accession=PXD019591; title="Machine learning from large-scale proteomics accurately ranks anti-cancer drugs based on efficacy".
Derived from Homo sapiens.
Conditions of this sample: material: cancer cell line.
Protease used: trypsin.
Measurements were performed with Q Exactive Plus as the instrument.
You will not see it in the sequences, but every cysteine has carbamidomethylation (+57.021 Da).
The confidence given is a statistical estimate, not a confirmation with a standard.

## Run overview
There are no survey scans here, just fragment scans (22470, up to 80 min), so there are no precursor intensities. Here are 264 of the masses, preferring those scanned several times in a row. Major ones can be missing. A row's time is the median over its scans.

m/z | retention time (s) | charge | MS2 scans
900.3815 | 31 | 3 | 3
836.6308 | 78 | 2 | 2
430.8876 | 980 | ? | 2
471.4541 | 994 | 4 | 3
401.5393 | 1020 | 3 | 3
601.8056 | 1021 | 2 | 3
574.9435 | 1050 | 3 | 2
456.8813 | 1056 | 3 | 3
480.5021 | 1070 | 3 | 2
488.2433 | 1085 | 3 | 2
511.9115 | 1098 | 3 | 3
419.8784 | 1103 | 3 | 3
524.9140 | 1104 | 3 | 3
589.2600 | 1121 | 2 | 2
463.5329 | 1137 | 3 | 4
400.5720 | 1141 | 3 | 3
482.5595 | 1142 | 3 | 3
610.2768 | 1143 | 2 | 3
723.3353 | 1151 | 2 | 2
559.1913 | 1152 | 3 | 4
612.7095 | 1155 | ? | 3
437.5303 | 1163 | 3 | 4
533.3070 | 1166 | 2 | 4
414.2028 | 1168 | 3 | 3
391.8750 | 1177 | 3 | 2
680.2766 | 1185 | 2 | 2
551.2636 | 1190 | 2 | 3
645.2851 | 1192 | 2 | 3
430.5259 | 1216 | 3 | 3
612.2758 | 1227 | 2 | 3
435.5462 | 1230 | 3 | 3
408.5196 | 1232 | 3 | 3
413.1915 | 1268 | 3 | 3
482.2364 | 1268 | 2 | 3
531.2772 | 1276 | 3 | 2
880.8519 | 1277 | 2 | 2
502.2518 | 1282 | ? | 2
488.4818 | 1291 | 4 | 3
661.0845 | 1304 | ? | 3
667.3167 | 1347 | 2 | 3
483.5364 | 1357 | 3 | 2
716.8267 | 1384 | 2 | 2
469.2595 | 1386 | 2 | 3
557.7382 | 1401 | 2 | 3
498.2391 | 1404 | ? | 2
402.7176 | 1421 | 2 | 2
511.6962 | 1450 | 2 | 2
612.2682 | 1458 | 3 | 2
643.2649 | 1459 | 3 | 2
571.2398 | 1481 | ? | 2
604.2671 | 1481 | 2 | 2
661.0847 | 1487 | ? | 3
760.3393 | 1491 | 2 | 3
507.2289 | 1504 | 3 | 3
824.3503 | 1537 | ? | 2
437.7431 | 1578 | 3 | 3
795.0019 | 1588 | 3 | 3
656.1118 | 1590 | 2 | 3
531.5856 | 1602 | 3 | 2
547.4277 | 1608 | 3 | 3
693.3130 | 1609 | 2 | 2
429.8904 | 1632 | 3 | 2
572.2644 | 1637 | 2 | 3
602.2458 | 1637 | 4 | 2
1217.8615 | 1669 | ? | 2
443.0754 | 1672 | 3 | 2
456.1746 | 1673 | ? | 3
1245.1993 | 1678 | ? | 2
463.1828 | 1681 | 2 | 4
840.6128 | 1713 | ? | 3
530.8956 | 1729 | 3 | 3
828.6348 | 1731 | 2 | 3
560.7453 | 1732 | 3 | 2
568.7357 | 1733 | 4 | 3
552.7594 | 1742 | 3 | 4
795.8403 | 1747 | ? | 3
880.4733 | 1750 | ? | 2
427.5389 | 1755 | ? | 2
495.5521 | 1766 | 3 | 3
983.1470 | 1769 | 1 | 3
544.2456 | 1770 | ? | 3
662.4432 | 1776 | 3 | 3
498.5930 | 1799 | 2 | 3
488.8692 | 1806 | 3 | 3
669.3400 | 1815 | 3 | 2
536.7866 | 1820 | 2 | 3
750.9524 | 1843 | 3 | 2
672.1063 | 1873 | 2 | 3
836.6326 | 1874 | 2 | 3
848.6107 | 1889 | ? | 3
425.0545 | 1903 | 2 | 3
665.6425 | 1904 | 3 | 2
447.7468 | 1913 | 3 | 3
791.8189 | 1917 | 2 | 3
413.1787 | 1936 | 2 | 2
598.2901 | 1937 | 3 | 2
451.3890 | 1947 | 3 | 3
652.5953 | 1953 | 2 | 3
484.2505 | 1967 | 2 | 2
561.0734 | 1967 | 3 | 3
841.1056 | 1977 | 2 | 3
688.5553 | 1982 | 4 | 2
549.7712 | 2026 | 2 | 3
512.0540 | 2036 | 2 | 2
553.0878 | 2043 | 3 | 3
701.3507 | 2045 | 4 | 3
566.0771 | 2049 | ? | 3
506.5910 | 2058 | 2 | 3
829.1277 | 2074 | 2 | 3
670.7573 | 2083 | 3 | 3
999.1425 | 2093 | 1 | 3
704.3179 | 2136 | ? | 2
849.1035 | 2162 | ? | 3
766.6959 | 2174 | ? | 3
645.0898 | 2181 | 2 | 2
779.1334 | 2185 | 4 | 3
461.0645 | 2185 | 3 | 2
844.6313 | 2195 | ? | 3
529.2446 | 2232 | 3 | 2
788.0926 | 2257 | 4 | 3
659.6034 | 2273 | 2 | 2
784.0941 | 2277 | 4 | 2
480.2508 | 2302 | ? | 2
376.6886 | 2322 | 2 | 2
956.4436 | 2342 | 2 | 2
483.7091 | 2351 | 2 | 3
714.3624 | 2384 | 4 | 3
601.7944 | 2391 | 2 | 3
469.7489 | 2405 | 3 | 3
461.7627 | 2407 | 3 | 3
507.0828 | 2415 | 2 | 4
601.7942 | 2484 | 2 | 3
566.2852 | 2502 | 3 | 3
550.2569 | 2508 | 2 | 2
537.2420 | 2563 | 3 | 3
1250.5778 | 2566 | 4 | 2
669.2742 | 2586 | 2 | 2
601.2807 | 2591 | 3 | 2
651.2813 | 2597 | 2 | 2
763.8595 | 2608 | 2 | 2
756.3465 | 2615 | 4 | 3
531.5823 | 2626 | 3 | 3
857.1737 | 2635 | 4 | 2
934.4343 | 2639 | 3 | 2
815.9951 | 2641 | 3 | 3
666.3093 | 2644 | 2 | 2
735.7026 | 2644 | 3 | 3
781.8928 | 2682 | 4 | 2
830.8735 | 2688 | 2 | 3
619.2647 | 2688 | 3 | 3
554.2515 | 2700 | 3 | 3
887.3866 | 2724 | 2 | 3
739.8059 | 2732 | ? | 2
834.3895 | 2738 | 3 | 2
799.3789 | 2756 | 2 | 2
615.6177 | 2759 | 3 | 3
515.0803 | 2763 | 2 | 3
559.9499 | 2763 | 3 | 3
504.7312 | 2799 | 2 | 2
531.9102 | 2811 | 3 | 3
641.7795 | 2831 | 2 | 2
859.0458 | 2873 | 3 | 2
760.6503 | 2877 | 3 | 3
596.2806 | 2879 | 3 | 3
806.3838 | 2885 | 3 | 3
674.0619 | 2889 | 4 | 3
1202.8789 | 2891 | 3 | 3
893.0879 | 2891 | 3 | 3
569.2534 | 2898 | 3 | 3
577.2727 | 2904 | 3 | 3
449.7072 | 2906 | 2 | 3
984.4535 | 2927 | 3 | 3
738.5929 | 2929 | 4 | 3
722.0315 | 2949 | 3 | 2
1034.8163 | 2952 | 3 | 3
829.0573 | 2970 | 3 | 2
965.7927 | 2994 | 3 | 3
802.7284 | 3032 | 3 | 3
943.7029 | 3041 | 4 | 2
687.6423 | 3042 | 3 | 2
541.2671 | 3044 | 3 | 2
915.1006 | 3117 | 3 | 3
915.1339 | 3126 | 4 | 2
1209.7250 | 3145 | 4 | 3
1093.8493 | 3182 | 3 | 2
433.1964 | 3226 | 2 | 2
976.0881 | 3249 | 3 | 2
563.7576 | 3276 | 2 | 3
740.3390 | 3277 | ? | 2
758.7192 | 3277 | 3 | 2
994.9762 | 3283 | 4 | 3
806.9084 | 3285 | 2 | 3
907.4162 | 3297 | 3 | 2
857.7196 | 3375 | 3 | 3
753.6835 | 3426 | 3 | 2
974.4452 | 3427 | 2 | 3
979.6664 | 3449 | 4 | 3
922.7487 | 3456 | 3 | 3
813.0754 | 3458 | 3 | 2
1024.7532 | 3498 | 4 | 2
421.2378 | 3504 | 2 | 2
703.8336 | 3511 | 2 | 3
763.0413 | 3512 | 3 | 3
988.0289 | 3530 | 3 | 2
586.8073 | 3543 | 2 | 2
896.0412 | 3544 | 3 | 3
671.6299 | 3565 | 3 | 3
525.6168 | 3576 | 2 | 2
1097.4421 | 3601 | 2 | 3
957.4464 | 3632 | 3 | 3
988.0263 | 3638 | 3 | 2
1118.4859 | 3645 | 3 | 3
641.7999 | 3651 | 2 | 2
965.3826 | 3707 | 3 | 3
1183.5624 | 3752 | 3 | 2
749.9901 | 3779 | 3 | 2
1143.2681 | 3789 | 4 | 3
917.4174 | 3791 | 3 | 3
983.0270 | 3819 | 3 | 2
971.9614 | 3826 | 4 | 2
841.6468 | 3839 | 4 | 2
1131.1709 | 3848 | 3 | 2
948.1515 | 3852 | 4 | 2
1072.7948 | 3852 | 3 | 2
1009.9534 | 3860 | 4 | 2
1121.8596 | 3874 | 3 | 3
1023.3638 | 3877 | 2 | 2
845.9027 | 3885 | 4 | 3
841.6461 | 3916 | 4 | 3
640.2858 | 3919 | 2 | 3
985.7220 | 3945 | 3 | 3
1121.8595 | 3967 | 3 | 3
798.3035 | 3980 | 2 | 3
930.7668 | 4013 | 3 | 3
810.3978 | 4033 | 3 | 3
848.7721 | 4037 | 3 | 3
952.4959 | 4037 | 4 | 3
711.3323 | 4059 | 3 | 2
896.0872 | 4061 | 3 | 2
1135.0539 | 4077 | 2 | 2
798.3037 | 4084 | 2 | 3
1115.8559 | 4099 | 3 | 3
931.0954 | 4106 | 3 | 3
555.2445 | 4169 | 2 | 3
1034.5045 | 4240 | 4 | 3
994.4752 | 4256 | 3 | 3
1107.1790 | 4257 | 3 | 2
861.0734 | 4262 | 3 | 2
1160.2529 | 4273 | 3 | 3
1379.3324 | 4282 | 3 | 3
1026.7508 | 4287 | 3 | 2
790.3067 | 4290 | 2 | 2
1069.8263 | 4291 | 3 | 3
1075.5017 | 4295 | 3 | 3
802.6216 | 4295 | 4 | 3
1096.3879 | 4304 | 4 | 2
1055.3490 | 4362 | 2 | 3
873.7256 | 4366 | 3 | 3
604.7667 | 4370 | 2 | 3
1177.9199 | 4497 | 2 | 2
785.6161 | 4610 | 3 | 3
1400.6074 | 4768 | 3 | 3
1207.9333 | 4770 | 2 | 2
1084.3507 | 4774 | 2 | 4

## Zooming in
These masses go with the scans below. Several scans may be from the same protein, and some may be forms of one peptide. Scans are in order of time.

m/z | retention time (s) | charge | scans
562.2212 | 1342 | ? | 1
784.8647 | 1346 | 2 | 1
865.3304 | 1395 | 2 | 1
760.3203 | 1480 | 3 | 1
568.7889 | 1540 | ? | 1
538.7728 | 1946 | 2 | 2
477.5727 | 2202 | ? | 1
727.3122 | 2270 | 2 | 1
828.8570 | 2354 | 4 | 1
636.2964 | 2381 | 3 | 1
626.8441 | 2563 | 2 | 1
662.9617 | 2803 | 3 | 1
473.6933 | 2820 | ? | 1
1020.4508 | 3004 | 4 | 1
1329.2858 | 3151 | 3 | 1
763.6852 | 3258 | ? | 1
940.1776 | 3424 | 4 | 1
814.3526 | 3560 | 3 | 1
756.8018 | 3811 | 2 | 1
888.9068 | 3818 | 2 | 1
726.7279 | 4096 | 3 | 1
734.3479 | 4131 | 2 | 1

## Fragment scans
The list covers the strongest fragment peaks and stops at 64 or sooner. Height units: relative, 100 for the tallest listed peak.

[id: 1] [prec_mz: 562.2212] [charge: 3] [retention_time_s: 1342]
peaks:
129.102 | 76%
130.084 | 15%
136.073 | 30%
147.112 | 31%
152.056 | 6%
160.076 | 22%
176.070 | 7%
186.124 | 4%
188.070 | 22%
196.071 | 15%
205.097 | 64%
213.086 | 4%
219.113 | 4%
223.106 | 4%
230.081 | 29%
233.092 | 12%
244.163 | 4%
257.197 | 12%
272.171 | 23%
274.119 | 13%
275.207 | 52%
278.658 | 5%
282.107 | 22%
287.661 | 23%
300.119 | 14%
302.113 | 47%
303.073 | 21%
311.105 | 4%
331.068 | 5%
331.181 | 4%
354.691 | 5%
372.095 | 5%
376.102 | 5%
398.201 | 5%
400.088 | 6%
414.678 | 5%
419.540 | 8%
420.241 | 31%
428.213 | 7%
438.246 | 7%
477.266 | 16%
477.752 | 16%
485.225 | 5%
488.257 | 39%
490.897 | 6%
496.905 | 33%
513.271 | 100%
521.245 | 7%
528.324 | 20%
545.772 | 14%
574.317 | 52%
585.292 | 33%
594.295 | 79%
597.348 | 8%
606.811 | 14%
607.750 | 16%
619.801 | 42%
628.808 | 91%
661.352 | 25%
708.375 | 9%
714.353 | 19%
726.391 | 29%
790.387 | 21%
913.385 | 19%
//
Best candidate: S[Phospho]YS[Phospho]PDGKESPSDKK
ID confidence: high
Runners-up: SY[Phospho]S[Phospho]PDGKESPSDKK - very low
The site of the modification is ambiguous.
What each peak is under the best match: y1 at 147.112; y2 at 275.207; y4 at 477.266; y5 at 574.317; y5^2+ at 287.661; y6 at 661.352; y6^2+ at 331.181; y7 at 790.387; y9^2+ at 488.257; y10^2+ at 545.772; y11^2+ at 594.295; b2 at 331.068; y1-H2O at 129.102; y1-NH3 at 130.084; y2-H2O at 257.197; y5-H2O^2+ at 278.658; y11-H2O^2+ at 585.292; y12-H3PO4^2+ at 628.808; b2-H3PO4 at 233.092; b3-H3PO4 at 400.088; a2 at 303.073; GK internal at 186.124; PD internal at 213.086; PSD-H2O internal at 282.107; PSD internal at 300.119; PDGK internal at 398.201; PSDK internal at 428.213; imm. Y at 136.073

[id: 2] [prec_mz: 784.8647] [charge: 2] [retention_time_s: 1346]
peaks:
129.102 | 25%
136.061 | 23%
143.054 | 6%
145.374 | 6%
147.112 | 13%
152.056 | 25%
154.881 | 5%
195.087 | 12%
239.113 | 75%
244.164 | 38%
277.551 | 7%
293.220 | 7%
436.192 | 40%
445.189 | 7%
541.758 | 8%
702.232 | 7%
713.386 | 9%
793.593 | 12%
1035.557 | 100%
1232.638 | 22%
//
Best candidate: THQS[Phospho]PPQQNVQPK
ID confidence: high
Runners-up: none
What each peak is: y1 at 147.112; y2 at 244.164; y6 at 713.386; y9 at 1035.557; b2 at 239.113; y1-H2O at 129.102; y11-H3PO4 at 1232.638; b4-H3PO4 at 436.192

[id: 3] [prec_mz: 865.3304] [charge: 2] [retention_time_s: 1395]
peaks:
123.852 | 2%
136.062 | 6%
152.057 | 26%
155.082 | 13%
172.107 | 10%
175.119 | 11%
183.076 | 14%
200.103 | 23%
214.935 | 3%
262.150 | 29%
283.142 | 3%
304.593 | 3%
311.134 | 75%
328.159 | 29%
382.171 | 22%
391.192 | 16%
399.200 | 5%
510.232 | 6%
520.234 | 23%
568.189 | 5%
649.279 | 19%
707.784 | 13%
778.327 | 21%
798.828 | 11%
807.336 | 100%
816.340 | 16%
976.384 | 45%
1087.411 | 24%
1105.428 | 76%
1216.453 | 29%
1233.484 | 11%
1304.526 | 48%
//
Best candidate: QAQAQES[Phospho]EEEEESR
ID confidence: very high
Runners-up: none
What each peak is: y1 at 175.119; y2 at 262.150; y3 at 391.192; y4 at 520.234; y5 at 649.279; y6 at 778.327; b2 at 200.103; b3 at 328.159; b4 at 399.200; y8-H3PO4 at 976.384; y9-H3PO4 at 1105.428; y10-H3PO4 at 1233.484; y11-H3PO4 at 1304.526; b2-NH3 at 183.076; b3-NH3 at 311.134; b4-NH3 at 382.171; b5-NH3 at 510.232; a2 at 172.107; prec-H3PO4^2+ at 816.340

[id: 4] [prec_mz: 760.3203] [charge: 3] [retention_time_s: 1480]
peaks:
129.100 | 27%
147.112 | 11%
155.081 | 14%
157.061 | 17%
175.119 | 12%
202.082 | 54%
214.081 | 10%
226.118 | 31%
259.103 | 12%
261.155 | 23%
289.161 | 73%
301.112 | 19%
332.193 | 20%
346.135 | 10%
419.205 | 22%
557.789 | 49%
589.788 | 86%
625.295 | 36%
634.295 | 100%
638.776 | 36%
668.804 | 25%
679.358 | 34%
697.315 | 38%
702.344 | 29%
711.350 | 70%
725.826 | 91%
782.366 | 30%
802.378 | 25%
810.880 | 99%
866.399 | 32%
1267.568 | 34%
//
Best candidate: NSGSSQGLGGS[Phospho]PGSHSHTTMANK
ID confidence: very high
Runners-up: none
What each peak is: y1 at 147.112; y2 at 261.155; y3 at 332.193; y7 at 802.378; y12^2+ at 634.295; b2 at 202.082; b3 at 259.103; b4 at 346.135; y12-H2O^2+ at 625.295; y13-H3PO4^2+ at 668.804; y14-H3PO4^2+ at 697.315; y15-H3PO4^2+ at 725.826; y16-H3PO4^2+ at 782.366; y17-H3PO4^2+ at 810.880; PG internal at 155.081

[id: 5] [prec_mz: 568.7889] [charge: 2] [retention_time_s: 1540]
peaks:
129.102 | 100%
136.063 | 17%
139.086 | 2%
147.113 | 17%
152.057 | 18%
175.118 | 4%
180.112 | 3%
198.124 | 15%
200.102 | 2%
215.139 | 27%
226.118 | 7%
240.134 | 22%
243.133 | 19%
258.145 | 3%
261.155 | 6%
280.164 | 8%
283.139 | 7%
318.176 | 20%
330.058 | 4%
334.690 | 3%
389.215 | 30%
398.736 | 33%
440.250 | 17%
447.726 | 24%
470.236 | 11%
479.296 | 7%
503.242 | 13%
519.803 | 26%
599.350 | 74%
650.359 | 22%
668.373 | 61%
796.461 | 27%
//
Best candidate: LEKS[Phospho]PLAGNK
ID confidence: very high
Runners-up: none
What each peak is: y1 at 147.113; y2 at 261.155; y3 at 318.176; y4 at 389.215; y6 at 599.350; y8^2+ at 447.726; b2 at 243.133; y1-H2O at 129.102; y7-H3PO4 at 668.373; y7-H3PO4^2+ at 334.690; y8-H3PO4 at 796.461; y8-H3PO4^2+ at 398.736; y9-H2O^2+ at 503.242; b4-H3PO4 at 440.250; a2 at 215.139; prec-H3PO4^2+ at 519.803; EK-H2O internal at 240.134; EK internal at 258.145

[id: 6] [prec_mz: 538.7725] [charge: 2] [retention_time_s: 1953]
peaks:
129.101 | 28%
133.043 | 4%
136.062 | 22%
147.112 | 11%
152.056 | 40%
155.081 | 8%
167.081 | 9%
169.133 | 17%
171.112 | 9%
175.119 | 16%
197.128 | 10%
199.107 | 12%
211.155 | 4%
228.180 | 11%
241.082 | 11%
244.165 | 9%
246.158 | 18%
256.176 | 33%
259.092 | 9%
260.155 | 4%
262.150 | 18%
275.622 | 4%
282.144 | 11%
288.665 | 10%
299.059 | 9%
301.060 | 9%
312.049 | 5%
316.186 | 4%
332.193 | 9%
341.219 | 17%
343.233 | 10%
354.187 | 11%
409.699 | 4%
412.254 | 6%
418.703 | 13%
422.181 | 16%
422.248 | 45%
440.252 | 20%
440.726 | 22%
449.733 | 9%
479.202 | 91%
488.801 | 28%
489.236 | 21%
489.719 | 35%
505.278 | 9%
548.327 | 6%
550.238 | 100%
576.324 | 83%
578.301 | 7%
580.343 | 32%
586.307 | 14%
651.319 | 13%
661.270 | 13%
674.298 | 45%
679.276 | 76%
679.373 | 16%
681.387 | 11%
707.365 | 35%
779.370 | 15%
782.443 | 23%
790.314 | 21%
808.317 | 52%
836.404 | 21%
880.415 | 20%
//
Best candidate: VPTTPAS[Phospho]PVK
ID confidence: moderate
Runners-up: VPTT[Phospho]PASPVK - very low
The site of the modification is ambiguous.
What each peak is under the best match: y1 at 147.112; y3 at 343.233; y7 at 779.370; y8 at 880.415; y9^2+ at 489.236; b2 at 197.128; y1-H2O at 129.101; y4-H3PO4 at 412.254; y6-H3PO4 at 580.343; y7-H3PO4 at 681.387; y8-H3PO4 at 782.443; y9-H3PO4^2+ at 440.252; a2 at 169.133

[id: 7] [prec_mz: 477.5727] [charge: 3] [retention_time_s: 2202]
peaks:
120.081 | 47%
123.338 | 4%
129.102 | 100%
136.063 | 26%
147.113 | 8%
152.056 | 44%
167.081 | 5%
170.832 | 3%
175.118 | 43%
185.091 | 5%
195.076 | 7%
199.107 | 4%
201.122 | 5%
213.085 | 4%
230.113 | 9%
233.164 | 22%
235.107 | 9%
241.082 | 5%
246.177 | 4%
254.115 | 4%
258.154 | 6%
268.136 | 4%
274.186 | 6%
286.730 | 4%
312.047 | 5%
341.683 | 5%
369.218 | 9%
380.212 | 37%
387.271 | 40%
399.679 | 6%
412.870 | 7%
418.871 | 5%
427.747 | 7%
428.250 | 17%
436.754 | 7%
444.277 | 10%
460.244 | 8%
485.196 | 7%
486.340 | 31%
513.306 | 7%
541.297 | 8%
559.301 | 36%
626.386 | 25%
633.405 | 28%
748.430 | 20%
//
Best candidate: SKGS[Phospho]DKDFVIVR
ID confidence: high
Runners-up: none
What each peak is: y1 at 175.118; y2 at 274.186; y3 at 387.271; y4 at 486.340; y5 at 633.405; y6 at 748.430; y10-H3PO4^2+ at 559.301; b2-NH3 at 199.107; imm. F at 120.081

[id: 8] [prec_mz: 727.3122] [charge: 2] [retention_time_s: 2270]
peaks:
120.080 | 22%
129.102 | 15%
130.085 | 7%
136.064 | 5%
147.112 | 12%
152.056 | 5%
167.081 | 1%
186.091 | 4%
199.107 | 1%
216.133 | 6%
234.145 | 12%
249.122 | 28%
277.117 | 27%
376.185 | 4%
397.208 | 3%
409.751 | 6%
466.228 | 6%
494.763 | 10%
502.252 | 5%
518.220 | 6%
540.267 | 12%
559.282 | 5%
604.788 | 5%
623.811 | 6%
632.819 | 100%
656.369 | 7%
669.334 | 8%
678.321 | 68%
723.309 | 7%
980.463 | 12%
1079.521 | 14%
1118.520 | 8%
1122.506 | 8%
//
Best candidate: FEVTRPCS[Phospho]YSK
ID confidence: high
Runners-up: none
What each peak is: y1 at 147.112; y2 at 234.145; y3 at 397.208; b2 at 277.117; b3 at 376.185; y1-H2O at 129.102; y1-NH3 at 130.085; y2-H2O at 216.133; y4-H3PO4 at 466.228; y6-H3PO4 at 723.309; y8-H3PO4 at 980.463; y9-H3PO4 at 1079.521; y9-H3PO4^2+ at 540.267; y10-H3PO4^2+ at 604.788; b9-H3PO4 at 1122.506; a2 at 249.122; prec-H3PO4^2+ at 678.321; imm. F at 120.080

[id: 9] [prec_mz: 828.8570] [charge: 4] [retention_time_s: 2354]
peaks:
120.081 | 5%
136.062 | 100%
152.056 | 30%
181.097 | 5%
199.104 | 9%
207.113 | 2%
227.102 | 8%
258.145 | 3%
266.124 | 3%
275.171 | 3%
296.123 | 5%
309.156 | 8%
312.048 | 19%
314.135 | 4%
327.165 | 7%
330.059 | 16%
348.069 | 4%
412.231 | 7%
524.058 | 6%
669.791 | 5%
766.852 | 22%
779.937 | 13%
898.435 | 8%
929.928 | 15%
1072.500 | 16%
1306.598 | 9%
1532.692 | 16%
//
Best candidate: TNSDSALHQSTMT[Phospho]PTQPESFSSGSQDVHQK
ID confidence: very low
Runners-up: TNS[Phospho]DSALHQSTMTPTQPESFSSGSQDVHQK - very low; TNSDSALHQS[Phospho]TMTPTQPESFSSGSQDVHQK - very low; TNSDS[Phospho]ALHQSTMTPTQPESFSSGSQDVHQK - very low
The site of the modification is ambiguous.
What each peak is under the best match: y2 at 275.171; y3 at 412.231; y8 at 898.435; y10 at 1072.500; y12 at 1306.598; y14 at 1532.692; y14^2+ at 766.852; y17^2+ at 929.928; y2-NH3 at 258.145; PES-H2O internal at 296.123; PTQ-H2O internal at 309.156; PES internal at 314.135; PTQ internal at 327.165; imm. F at 120.081

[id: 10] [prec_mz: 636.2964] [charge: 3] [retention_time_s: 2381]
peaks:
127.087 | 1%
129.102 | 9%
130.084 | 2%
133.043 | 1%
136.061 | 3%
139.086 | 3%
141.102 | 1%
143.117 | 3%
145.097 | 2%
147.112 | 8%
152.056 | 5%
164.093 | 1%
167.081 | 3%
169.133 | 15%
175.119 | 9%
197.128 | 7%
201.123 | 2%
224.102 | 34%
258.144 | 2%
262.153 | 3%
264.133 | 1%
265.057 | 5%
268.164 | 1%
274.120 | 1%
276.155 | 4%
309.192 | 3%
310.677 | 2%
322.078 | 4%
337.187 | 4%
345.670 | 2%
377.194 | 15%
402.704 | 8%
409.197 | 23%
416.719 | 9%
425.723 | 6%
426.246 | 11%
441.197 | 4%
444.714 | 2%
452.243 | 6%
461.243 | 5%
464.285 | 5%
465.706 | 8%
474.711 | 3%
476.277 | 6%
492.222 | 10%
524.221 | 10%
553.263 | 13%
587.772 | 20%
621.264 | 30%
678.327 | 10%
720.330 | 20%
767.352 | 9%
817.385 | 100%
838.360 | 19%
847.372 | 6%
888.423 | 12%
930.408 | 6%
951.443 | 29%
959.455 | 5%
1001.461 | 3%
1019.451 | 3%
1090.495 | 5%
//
Best candidate: VTRS[Phospho]PPETAAPVEDMAR
ID confidence: very high
Runners-up: none
What each peak is: y1 at 175.119; y3 at 377.194; y4 at 492.222; y6 at 720.330; y7 at 817.385; y7^2+ at 409.197; y8 at 888.423; y8^2+ at 444.714; y9 at 959.455; b2 at 201.123; b4 at 524.221; b7 at 847.372; b8^2+ at 474.711; b9 at 1019.451; b10 at 1090.495; b4-H3PO4 at 426.246; b5-H3PO4^2+ at 262.153; b6-H3PO4^2+ at 310.677; b8-H2O at 930.408; b8-H3PO4^2+ at 425.723; b8-H2O^2+ at 465.706; b9-H3PO4^2+ at 461.243; PV-CO internal at 169.133; PV internal at 197.128; S[Phospho]P internal at 265.057; APV internal at 268.164; PVED internal at 441.197

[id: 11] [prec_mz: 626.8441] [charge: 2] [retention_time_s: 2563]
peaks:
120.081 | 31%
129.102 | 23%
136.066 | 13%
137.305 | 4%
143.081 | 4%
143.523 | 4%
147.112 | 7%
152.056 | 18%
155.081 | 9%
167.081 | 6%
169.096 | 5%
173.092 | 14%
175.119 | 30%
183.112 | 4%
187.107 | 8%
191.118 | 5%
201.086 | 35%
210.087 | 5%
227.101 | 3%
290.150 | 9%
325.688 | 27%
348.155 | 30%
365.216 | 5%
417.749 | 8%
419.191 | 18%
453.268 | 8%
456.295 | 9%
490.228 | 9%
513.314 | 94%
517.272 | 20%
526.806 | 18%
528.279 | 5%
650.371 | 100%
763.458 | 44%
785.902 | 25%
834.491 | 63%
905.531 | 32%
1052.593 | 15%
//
Best candidate: AEFAALHGPALR
ID confidence: very high
Runners-up: none
What each peak is: y1 at 175.119; y4 at 456.295; y5 at 513.314; y6 at 650.371; y6^2+ at 325.688; y7 at 763.458; y8 at 834.491; y8^2+ at 417.749; y9 at 905.531; y9^2+ at 453.268; y10 at 1052.593; y10^2+ at 526.806; b2 at 201.086; b3 at 348.155; b4 at 419.191; b5 at 490.228; a2 at 173.092; AA internal at 143.081; GP internal at 155.081; PA internal at 169.096; FAA internal at 290.150; imm. F at 120.081

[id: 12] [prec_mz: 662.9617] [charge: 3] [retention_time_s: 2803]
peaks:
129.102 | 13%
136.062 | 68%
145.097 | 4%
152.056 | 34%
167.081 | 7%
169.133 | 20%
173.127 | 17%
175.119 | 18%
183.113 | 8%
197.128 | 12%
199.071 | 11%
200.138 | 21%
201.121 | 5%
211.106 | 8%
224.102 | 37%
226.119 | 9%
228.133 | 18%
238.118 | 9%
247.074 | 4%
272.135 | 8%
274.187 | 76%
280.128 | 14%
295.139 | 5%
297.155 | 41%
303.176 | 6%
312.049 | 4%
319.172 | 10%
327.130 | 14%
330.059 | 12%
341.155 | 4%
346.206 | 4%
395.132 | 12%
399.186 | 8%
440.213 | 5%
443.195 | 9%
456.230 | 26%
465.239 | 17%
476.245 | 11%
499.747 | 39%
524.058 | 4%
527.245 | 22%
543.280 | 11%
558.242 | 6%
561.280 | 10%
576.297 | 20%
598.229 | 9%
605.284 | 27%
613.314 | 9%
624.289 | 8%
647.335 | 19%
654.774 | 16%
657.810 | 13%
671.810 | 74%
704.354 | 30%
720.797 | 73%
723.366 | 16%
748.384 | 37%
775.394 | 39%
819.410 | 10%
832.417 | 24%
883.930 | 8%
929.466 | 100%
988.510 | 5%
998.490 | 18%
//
Best candidate: S[Phospho]LSEQPVMDTATATEQAK
ID confidence: low
Runners-up: SLS[Phospho]EQPVMDTATATEQAK - very low; SLSEQPVMDT[Phospho]ATATEQAK - very low
The site of the modification is ambiguous.
What each peak is under the best match: y3 at 346.206; y5 at 576.297; y6 at 647.335; y7 at 748.384; y8 at 819.410; y1-H2O at 129.102; y2-H2O at 200.138; y2-NH3 at 201.121; b2-H3PO4 at 183.113; b4-H3PO4 at 399.186; b5-H3PO4 at 527.245; b6-H3PO4 at 624.289; b7-H3PO4 at 723.366

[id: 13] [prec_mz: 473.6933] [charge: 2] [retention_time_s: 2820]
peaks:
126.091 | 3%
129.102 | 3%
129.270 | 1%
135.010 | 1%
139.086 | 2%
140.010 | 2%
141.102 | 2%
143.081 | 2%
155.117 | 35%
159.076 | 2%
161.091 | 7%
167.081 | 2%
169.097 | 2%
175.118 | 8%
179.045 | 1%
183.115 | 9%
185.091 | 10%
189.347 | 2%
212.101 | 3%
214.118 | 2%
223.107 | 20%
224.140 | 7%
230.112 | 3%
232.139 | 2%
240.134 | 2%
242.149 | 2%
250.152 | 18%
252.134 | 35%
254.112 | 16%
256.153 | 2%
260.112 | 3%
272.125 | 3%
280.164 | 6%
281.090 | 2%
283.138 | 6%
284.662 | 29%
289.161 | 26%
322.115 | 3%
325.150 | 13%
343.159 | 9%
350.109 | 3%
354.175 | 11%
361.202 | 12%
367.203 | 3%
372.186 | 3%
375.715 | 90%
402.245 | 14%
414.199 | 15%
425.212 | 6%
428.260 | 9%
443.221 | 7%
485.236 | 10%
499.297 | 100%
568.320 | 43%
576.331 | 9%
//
Best candidate: S[Phospho]LS[Phospho]PLGGR
ID confidence: very high
Runners-up: none
What each peak is: y1 at 175.118; y2 at 232.139; y3 at 289.161; y4 at 402.245; y5 at 499.297; y5^2+ at 250.152; b2 at 281.090; y6-H3PO4 at 568.320; y6-H3PO4^2+ at 284.662; b3-H3PO4 at 350.109; a1 at 140.010

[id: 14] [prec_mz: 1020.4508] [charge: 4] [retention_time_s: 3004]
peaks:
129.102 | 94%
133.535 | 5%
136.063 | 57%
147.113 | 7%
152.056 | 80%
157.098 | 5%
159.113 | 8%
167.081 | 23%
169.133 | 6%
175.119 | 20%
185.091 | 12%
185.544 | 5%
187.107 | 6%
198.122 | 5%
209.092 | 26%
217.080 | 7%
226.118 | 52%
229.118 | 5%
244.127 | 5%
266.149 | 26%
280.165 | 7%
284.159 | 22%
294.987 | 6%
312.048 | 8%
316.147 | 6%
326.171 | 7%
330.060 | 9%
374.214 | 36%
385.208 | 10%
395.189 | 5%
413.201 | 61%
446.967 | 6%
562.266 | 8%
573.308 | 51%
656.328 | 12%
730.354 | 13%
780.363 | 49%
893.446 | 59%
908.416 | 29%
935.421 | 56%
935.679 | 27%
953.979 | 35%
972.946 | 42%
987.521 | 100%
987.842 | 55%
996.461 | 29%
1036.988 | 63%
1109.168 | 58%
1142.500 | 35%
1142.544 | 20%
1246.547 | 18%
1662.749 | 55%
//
Best candidate: DKPSVEPVEEYDYEDLKESSNSVS[Phospho]NHQLSGFDQAR
ID confidence: very low
Runners-up: DKPSVEPVEEYDYEDLKESSNS[Phospho]VSNHQLSGFDQAR - very low; DKPSVEPVEEYDYEDLKES[Phospho]SNSVSNHQLSGFDQAR - very low; DKPSVEPVEEYDYEDLKESS[Phospho]NSVSNHQLSGFDQAR - very low
The site of the modification is ambiguous.
What each peak is under the best match: y1 at 175.119; y3 at 374.214; y7 at 780.363; y8 at 893.446; b2 at 244.127; b6 at 656.328; y17-H3PO4^2+ at 908.416; y18-H3PO4^2+ at 972.946; y19-H3PO4^2+ at 1036.988; b2-H2O at 226.118; PSV-H2O internal at 266.149; PSV internal at 284.159; SVE internal at 316.147; VEP internal at 326.171; PSVE internal at 413.201

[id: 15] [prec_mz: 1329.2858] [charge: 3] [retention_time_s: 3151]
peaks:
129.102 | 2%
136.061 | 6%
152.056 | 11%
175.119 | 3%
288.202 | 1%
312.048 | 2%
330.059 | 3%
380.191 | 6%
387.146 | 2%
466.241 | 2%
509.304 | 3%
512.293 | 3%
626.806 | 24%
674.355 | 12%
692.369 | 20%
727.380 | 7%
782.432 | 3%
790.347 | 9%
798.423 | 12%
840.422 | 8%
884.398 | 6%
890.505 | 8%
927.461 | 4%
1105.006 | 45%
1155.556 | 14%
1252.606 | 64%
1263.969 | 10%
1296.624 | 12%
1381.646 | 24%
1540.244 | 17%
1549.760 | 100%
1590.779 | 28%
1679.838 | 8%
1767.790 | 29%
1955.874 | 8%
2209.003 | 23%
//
Best candidate: NS[Phospho]PVTKT[Phospho]PPRDLPTIPGVTSPSSDEPPMEASQSHLR
ID confidence: low
Runners-up: NS[Phospho]PVT[Phospho]KTPPRDLPTIPGVTSPSSDEPPMEASQSHLR - very low
The site of the modification is ambiguous.
What each peak is under the best match: y1 at 175.119; y2 at 288.202; y4 at 512.293; y6 at 727.380; y7 at 798.423; y8 at 927.461; y10 at 1155.556; y11 at 1252.606; y11^2+ at 626.806; y12 at 1381.646; y16 at 1767.790; y16^2+ at 884.398; y18 at 1955.874; y21 at 2209.003; y21^2+ at 1105.006; y29^2+ at 1549.760; b4-H3PO4 at 380.191; b7-H3PO4 at 790.347; b15-H3PO4 at 1679.838; b15-H3PO4^2+ at 840.422; prec-H3PO4^3+ at 1296.624; PPRD internal at 466.241

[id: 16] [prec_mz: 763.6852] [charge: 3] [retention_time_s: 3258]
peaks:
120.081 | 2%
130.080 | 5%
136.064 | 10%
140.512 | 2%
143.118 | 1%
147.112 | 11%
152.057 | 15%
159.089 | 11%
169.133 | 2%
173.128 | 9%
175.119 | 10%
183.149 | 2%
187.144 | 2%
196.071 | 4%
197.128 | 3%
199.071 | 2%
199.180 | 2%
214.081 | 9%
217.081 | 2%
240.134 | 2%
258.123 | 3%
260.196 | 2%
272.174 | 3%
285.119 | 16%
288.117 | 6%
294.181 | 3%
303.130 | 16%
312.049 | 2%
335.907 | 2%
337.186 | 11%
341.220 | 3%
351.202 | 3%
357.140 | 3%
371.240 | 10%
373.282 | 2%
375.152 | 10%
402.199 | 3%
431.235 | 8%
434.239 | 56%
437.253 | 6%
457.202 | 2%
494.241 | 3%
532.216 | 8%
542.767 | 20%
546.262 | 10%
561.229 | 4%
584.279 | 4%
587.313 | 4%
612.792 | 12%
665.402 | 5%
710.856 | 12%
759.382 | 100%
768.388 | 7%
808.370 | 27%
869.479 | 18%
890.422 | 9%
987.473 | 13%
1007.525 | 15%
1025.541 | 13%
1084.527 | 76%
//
Best candidate: ISSEAWPPVGT[Phospho]PPSSESEPVR
ID confidence: very high
Runners-up: none
What each peak is: y1 at 175.119; y3 at 371.240; y5 at 587.313; y7^2+ at 402.199; y8 at 890.422; y9 at 987.473; y9^2+ at 494.241; y10 at 1084.527; y10^2+ at 542.767; y15^2+ at 808.370; y12-H3PO4^2+ at 612.792; y14-H3PO4^2+ at 710.856; y15-H3PO4^2+ at 759.382; a2 at 173.128; PV-CO internal at 169.133; PV internal at 197.128; SE-H2O internal at 199.071; SE internal at 217.081; AW internal at 258.123; SEA internal at 288.117; PPV internal at 294.181; PPVG internal at 351.202; SSEA internal at 375.152; PPVGT[Phospho] internal at 532.216; imm. W at 159.089

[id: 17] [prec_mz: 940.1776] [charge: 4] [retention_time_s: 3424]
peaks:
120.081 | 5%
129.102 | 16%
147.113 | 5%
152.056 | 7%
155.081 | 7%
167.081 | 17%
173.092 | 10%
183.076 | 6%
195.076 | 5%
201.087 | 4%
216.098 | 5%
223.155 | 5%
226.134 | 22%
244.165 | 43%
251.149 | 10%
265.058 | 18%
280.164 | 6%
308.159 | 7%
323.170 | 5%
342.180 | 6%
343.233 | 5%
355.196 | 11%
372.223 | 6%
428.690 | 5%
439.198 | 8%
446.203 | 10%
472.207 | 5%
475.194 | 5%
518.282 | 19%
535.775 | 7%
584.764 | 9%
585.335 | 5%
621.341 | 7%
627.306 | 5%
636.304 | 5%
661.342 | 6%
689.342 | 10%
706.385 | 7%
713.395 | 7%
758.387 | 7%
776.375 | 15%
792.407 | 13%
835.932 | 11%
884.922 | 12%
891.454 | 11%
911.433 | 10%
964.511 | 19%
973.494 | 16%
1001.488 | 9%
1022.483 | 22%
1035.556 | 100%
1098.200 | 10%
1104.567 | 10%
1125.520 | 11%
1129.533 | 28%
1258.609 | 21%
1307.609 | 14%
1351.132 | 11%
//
Best candidate: EAPS[Phospho]PLMIHSPQMSQFQSLTHQS[Phospho]PPQQNVQPK
ID confidence: low
Runners-up: EAPSPLMIHS[Phospho]PQMSQFQSLTHQS[Phospho]PPQQNVQPK - very low
The site of the modification is ambiguous.
What each peak is under the best match: y1 at 147.113; y2 at 244.165; y3 at 372.223; y5 at 585.335; y6 at 713.395; y9 at 1035.556; y9^2+ at 518.282; y15^2+ at 884.922; y17^2+ at 1022.483; b2 at 201.087; y1-H2O at 129.102; y3-NH3 at 355.196; y15-H3PO4^2+ at 835.932; y17-H3PO4^2+ at 973.494; b2-H2O at 183.076; a2 at 173.092; SQ internal at 216.098; IH-CO internal at 223.155; IH internal at 251.149; PS[Phospho] internal at 265.058; PPQ internal at 323.170; PS[Phospho]PL internal at 475.194; imm. F at 120.081

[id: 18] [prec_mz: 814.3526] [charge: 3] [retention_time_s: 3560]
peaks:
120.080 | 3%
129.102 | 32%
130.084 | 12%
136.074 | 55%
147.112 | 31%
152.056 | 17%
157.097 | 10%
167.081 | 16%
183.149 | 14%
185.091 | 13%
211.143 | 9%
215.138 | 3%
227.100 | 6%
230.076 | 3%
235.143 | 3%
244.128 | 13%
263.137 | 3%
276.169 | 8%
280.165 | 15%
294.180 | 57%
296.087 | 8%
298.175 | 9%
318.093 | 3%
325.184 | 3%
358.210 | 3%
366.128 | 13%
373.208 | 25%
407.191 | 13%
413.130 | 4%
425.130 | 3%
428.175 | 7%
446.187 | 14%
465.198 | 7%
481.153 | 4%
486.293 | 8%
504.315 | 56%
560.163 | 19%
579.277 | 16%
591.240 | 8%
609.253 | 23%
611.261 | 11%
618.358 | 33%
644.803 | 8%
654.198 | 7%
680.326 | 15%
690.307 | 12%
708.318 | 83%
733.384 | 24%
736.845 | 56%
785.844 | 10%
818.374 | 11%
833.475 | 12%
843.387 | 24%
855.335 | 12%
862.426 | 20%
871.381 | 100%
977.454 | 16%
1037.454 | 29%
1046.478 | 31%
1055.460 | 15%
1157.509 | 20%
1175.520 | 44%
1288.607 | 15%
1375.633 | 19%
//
Best candidate: KDSDYVYPSLES[Phospho]DEDNPIFK
ID confidence: very high
Runners-up: none
What each peak is: y1 at 147.112; y2 at 294.180; y4 at 504.315; y5 at 618.358; y6 at 733.384; y7 at 862.426; y8 at 977.454; b2 at 244.128; b4 at 446.187; b5 at 609.253; b6 at 708.318; b7 at 871.381; b9 at 1055.460; y1-H2O at 129.102; y1-NH3 at 130.084; y2-H2O at 276.169; y9-H3PO4 at 1046.478; y10-H3PO4 at 1175.520; y11-H3PO4 at 1288.607; y11-H3PO4^2+ at 644.803; y12-H3PO4 at 1375.633; y13-H3PO4^2+ at 736.845; y14-H3PO4^2+ at 818.374; b2-NH3 at 227.100; b4-H2O at 428.175; b5-H2O at 591.240; b6-H2O at 690.307; b9-H2O at 1037.454; a6 at 680.326; a7 at 843.387; PS-CO internal at 157.097; PS-H2O internal at 167.081; PI-CO internal at 183.149; PS internal at 185.091; PI internal at 211.143; DN internal at 230.076; YV-CO internal at 235.143; YV internal at 263.137; PSL-H2O internal at 280.165; PSL internal at 298.175; DSD internal at 318.093; NPI internal at 325.184; PIF internal at 358.210; SDY internal at 366.128; SDYV internal at 465.198; DSDY internal at 481.153; imm. F at 120.080; imm. Y at 136.074

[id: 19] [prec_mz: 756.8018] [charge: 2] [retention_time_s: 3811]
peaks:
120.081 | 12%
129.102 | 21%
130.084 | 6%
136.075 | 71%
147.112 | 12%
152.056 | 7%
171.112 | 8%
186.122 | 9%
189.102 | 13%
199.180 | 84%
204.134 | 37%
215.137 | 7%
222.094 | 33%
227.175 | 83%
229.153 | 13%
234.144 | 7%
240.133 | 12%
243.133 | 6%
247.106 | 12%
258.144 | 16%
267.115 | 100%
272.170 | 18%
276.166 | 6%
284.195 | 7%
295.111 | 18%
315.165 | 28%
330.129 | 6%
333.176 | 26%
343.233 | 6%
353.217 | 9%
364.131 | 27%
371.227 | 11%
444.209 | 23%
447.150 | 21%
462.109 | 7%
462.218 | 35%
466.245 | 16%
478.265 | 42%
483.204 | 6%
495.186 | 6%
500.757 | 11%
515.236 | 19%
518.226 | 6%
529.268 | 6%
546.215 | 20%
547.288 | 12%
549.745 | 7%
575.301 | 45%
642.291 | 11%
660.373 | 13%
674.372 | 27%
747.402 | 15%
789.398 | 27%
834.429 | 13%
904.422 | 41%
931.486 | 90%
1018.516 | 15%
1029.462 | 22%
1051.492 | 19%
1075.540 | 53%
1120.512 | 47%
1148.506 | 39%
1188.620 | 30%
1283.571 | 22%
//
Best candidate: MYS[Phospho]FDDVLEEGK
ID confidence: very high
Runners-up: none
What each peak is: y1 at 147.112; y2 at 204.134; y3 at 333.176; y4 at 462.218; y5 at 575.301; y6 at 674.372; y7 at 789.398; y8 at 904.422; y9 at 1051.492; b2 at 295.111; b3 at 462.109; y1-H2O at 129.102; y1-NH3 at 130.084; y2-H2O at 186.122; y3-H2O at 315.165; y4-H2O at 444.209; y10-H3PO4 at 1120.512; y11-H3PO4 at 1283.571; y11-H3PO4^2+ at 642.291; b3-H3PO4 at 364.131; a2 at 267.115; LE-CO internal at 215.137; LE internal at 243.133; DDV internal at 330.129; imm. F at 120.081; imm. Y at 136.075

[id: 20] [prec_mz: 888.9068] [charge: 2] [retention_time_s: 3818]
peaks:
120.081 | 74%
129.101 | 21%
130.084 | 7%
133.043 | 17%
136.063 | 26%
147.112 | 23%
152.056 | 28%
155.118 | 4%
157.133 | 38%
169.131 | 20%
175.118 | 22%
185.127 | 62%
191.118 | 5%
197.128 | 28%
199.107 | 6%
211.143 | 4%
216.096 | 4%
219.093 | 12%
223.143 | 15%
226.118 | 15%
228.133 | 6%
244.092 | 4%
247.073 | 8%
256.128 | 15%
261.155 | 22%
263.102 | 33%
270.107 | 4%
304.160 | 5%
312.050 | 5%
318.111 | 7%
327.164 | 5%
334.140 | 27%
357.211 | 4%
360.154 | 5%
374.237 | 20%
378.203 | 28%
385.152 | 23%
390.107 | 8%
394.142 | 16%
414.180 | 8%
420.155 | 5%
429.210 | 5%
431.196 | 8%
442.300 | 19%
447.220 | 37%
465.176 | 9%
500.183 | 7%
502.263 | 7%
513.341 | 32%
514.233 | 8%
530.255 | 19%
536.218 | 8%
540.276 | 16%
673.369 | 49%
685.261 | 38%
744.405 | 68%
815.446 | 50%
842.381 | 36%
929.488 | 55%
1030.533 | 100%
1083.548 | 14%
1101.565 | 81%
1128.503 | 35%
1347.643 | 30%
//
Best candidate: LAFDMATNAACAS[Phospho]LLK
ID confidence: very high
Runners-up: none
What each peak is: y1 at 147.112; y4 at 540.276; y7 at 842.381; y9^2+ at 514.233; y10 at 1128.503; b2 at 185.127; b4 at 447.220; y1-H2O at 129.101; y1-NH3 at 130.084; y4-H3PO4 at 442.300; y5-H3PO4 at 513.341; y6-H3PO4 at 673.369; y7-H3PO4 at 744.405; y8-H3PO4 at 815.446; y9-H3PO4 at 929.488; y10-H3PO4 at 1030.533; y11-H3PO4 at 1101.565; y13-H3PO4 at 1347.643; b4-H2O at 429.210; a2 at 157.133; TN internal at 216.096; DM internal at 247.073; FD internal at 263.102; DMA internal at 318.111; AFD internal at 334.140; FDM internal at 394.142; AFDM internal at 465.176; imm. F at 120.081; imm. C(cam) at 133.043

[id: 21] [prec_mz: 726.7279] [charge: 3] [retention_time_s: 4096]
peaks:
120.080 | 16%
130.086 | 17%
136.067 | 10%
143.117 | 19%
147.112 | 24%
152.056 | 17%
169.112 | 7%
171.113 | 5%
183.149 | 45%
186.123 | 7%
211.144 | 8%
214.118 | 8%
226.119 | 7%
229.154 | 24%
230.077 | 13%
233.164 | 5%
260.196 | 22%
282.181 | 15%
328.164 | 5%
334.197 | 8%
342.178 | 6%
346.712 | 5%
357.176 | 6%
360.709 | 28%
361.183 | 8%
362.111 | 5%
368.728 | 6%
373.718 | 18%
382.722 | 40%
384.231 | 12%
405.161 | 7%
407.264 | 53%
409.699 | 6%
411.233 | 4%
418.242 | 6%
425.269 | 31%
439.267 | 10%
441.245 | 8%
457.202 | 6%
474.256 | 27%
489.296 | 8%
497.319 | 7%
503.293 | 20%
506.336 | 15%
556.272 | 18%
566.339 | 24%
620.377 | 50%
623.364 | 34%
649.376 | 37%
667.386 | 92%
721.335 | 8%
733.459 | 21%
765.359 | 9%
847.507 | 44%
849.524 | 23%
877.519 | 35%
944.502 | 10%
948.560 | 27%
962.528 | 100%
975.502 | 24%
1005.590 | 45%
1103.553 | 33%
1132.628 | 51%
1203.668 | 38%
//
Best candidate: INRLST[Phospho]PIAGLDNINVFLK
ID confidence: low
Runners-up: INRLS[Phospho]TPIAGLDNINVFLK - low
The site of the modification is ambiguous.
What each peak is under the best match: y1 at 147.112; y2 at 260.196; y3 at 407.264; y4 at 506.336; y5 at 620.377; y6 at 733.459; y7 at 847.507; y8 at 962.528; y10 at 1132.628; y11 at 1203.668; b3 at 384.231; b4 at 497.319; b6 at 765.359; b8 at 975.502; b10 at 1103.553; y1-NH3 at 130.086; b5-H2O at 566.339; b6-H3PO4 at 667.386; b6-H3PO4^2+ at 334.197; b7-H3PO4^2+ at 382.722; b8-H3PO4 at 877.519; b8-H3PO4^2+ at 439.267; b9-H3PO4 at 948.560; b10-H3PO4 at 1005.590; b10-H3PO4^2+ at 503.293; GL-CO internal at 143.117; GL internal at 171.113; PI-CO internal at 183.149; NV-CO internal at 186.123; PI internal at 211.144; NV internal at 214.118; DN internal at 230.077; PIA internal at 282.181; NIN internal at 342.178; AGLD internal at 357.176; NVF internal at 361.183; NINV internal at 441.245; DNIN internal at 457.202; imm. F at 120.080

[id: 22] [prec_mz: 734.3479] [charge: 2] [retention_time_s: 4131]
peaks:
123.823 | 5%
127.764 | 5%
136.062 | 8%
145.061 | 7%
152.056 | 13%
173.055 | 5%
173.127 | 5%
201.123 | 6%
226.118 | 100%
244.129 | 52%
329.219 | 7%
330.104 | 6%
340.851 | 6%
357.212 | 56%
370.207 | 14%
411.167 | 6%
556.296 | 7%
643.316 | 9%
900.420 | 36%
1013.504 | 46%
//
Best candidate: unknown

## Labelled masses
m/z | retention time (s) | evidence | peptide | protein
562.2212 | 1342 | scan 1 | S[Phospho]YS[Phospho]PDGKESPSDKK (site uncertain) | MATR3
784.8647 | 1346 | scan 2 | THQS[Phospho]PPQQNVQPK | BRD4
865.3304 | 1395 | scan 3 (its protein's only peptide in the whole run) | QAQAQES[Phospho]EEEEESR | DNAJC17 (rests on one peptide)
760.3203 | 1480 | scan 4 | NSGSSQGLGGS[Phospho]PGSHSHTTMANK | SH3BP1 (or a close relative)
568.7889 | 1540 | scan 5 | LEKS[Phospho]PLAGNK | PHF2
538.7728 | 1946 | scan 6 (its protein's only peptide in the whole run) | VPTTPAS[Phospho]PVK (site uncertain) | JADE1 (rests on one peptide)
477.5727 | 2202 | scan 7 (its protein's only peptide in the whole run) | SKGS[Phospho]DKDFVIVR | SKP2 (rests on one peptide)
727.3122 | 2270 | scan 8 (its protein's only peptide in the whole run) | FEVTRPCS[Phospho]YSK | RASA3 (rests on one peptide)
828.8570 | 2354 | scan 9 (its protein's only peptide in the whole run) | TNSDSALHQSTMT[Phospho]PTQPESFSSGSQDVHQK (only a guess) | CRTC1, if the peptide is right (rests on one peptide)
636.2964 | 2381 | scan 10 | VTRS[Phospho]PPETAAPVEDMAR | SH3BP1 (or a close relative)
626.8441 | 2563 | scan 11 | AEFAALHGPALR | TTLL12
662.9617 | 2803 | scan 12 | S[Phospho]LSEQPVMDTATATEQAK (site uncertain) | NELFE
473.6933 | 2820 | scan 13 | S[Phospho]LS[Phospho]PLGGR | CDK13
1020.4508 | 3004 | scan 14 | DKPSVEPVEEYDYEDLKESSNSVS[Phospho]NHQLSGFDQAR (site uncertain) | HBS1L (or a close relative)
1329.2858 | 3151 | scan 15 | NS[Phospho]PVTKT[Phospho]PPRDLPTIPGVTSPSSDEPPMEASQSHLR (site uncertain) | EIF4EBP1
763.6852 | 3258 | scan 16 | ISSEAWPPVGT[Phospho]PPSSESEPVR | HCLS1
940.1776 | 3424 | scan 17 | EAPS[Phospho]PLMIHSPQMSQFQSLTHQS[Phospho]PPQQNVQPK (only a guess) | BRD4, if the peptide is right
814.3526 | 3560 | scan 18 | KDSDYVYPSLES[Phospho]DEDNPIFK | PHF2
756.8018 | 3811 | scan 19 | MYS[Phospho]FDDVLEEGK | LMO7
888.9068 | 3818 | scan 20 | LAFDMATNAACAS[Phospho]LLK | OSTF1
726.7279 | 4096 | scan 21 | INRLST[Phospho]PIAGLDNINVFLK (site uncertain) | LMO7
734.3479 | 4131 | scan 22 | unknown | -

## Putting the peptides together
- Scans 4 and 10: 2 peptides of SH3 domain-binding protein 1 (SH3BP1, Q9Y3L3). These scans cover residues 165-187 and 547-563 of its 701 residues. Each could also come from a close relative.
- Scans 5 and 18: 2 peptides of Lysine-specific demethylase PHF2 (PHF2, O75151). These scans cover residues 622-631 and 871-890 of its 1096 residues.
- Scans 19 and 21: 2 peptides of LIM domain only protein 7 (LMO7, Q8WWI1). These scans cover residues 112-130 and 803-814 of its 1683 residues.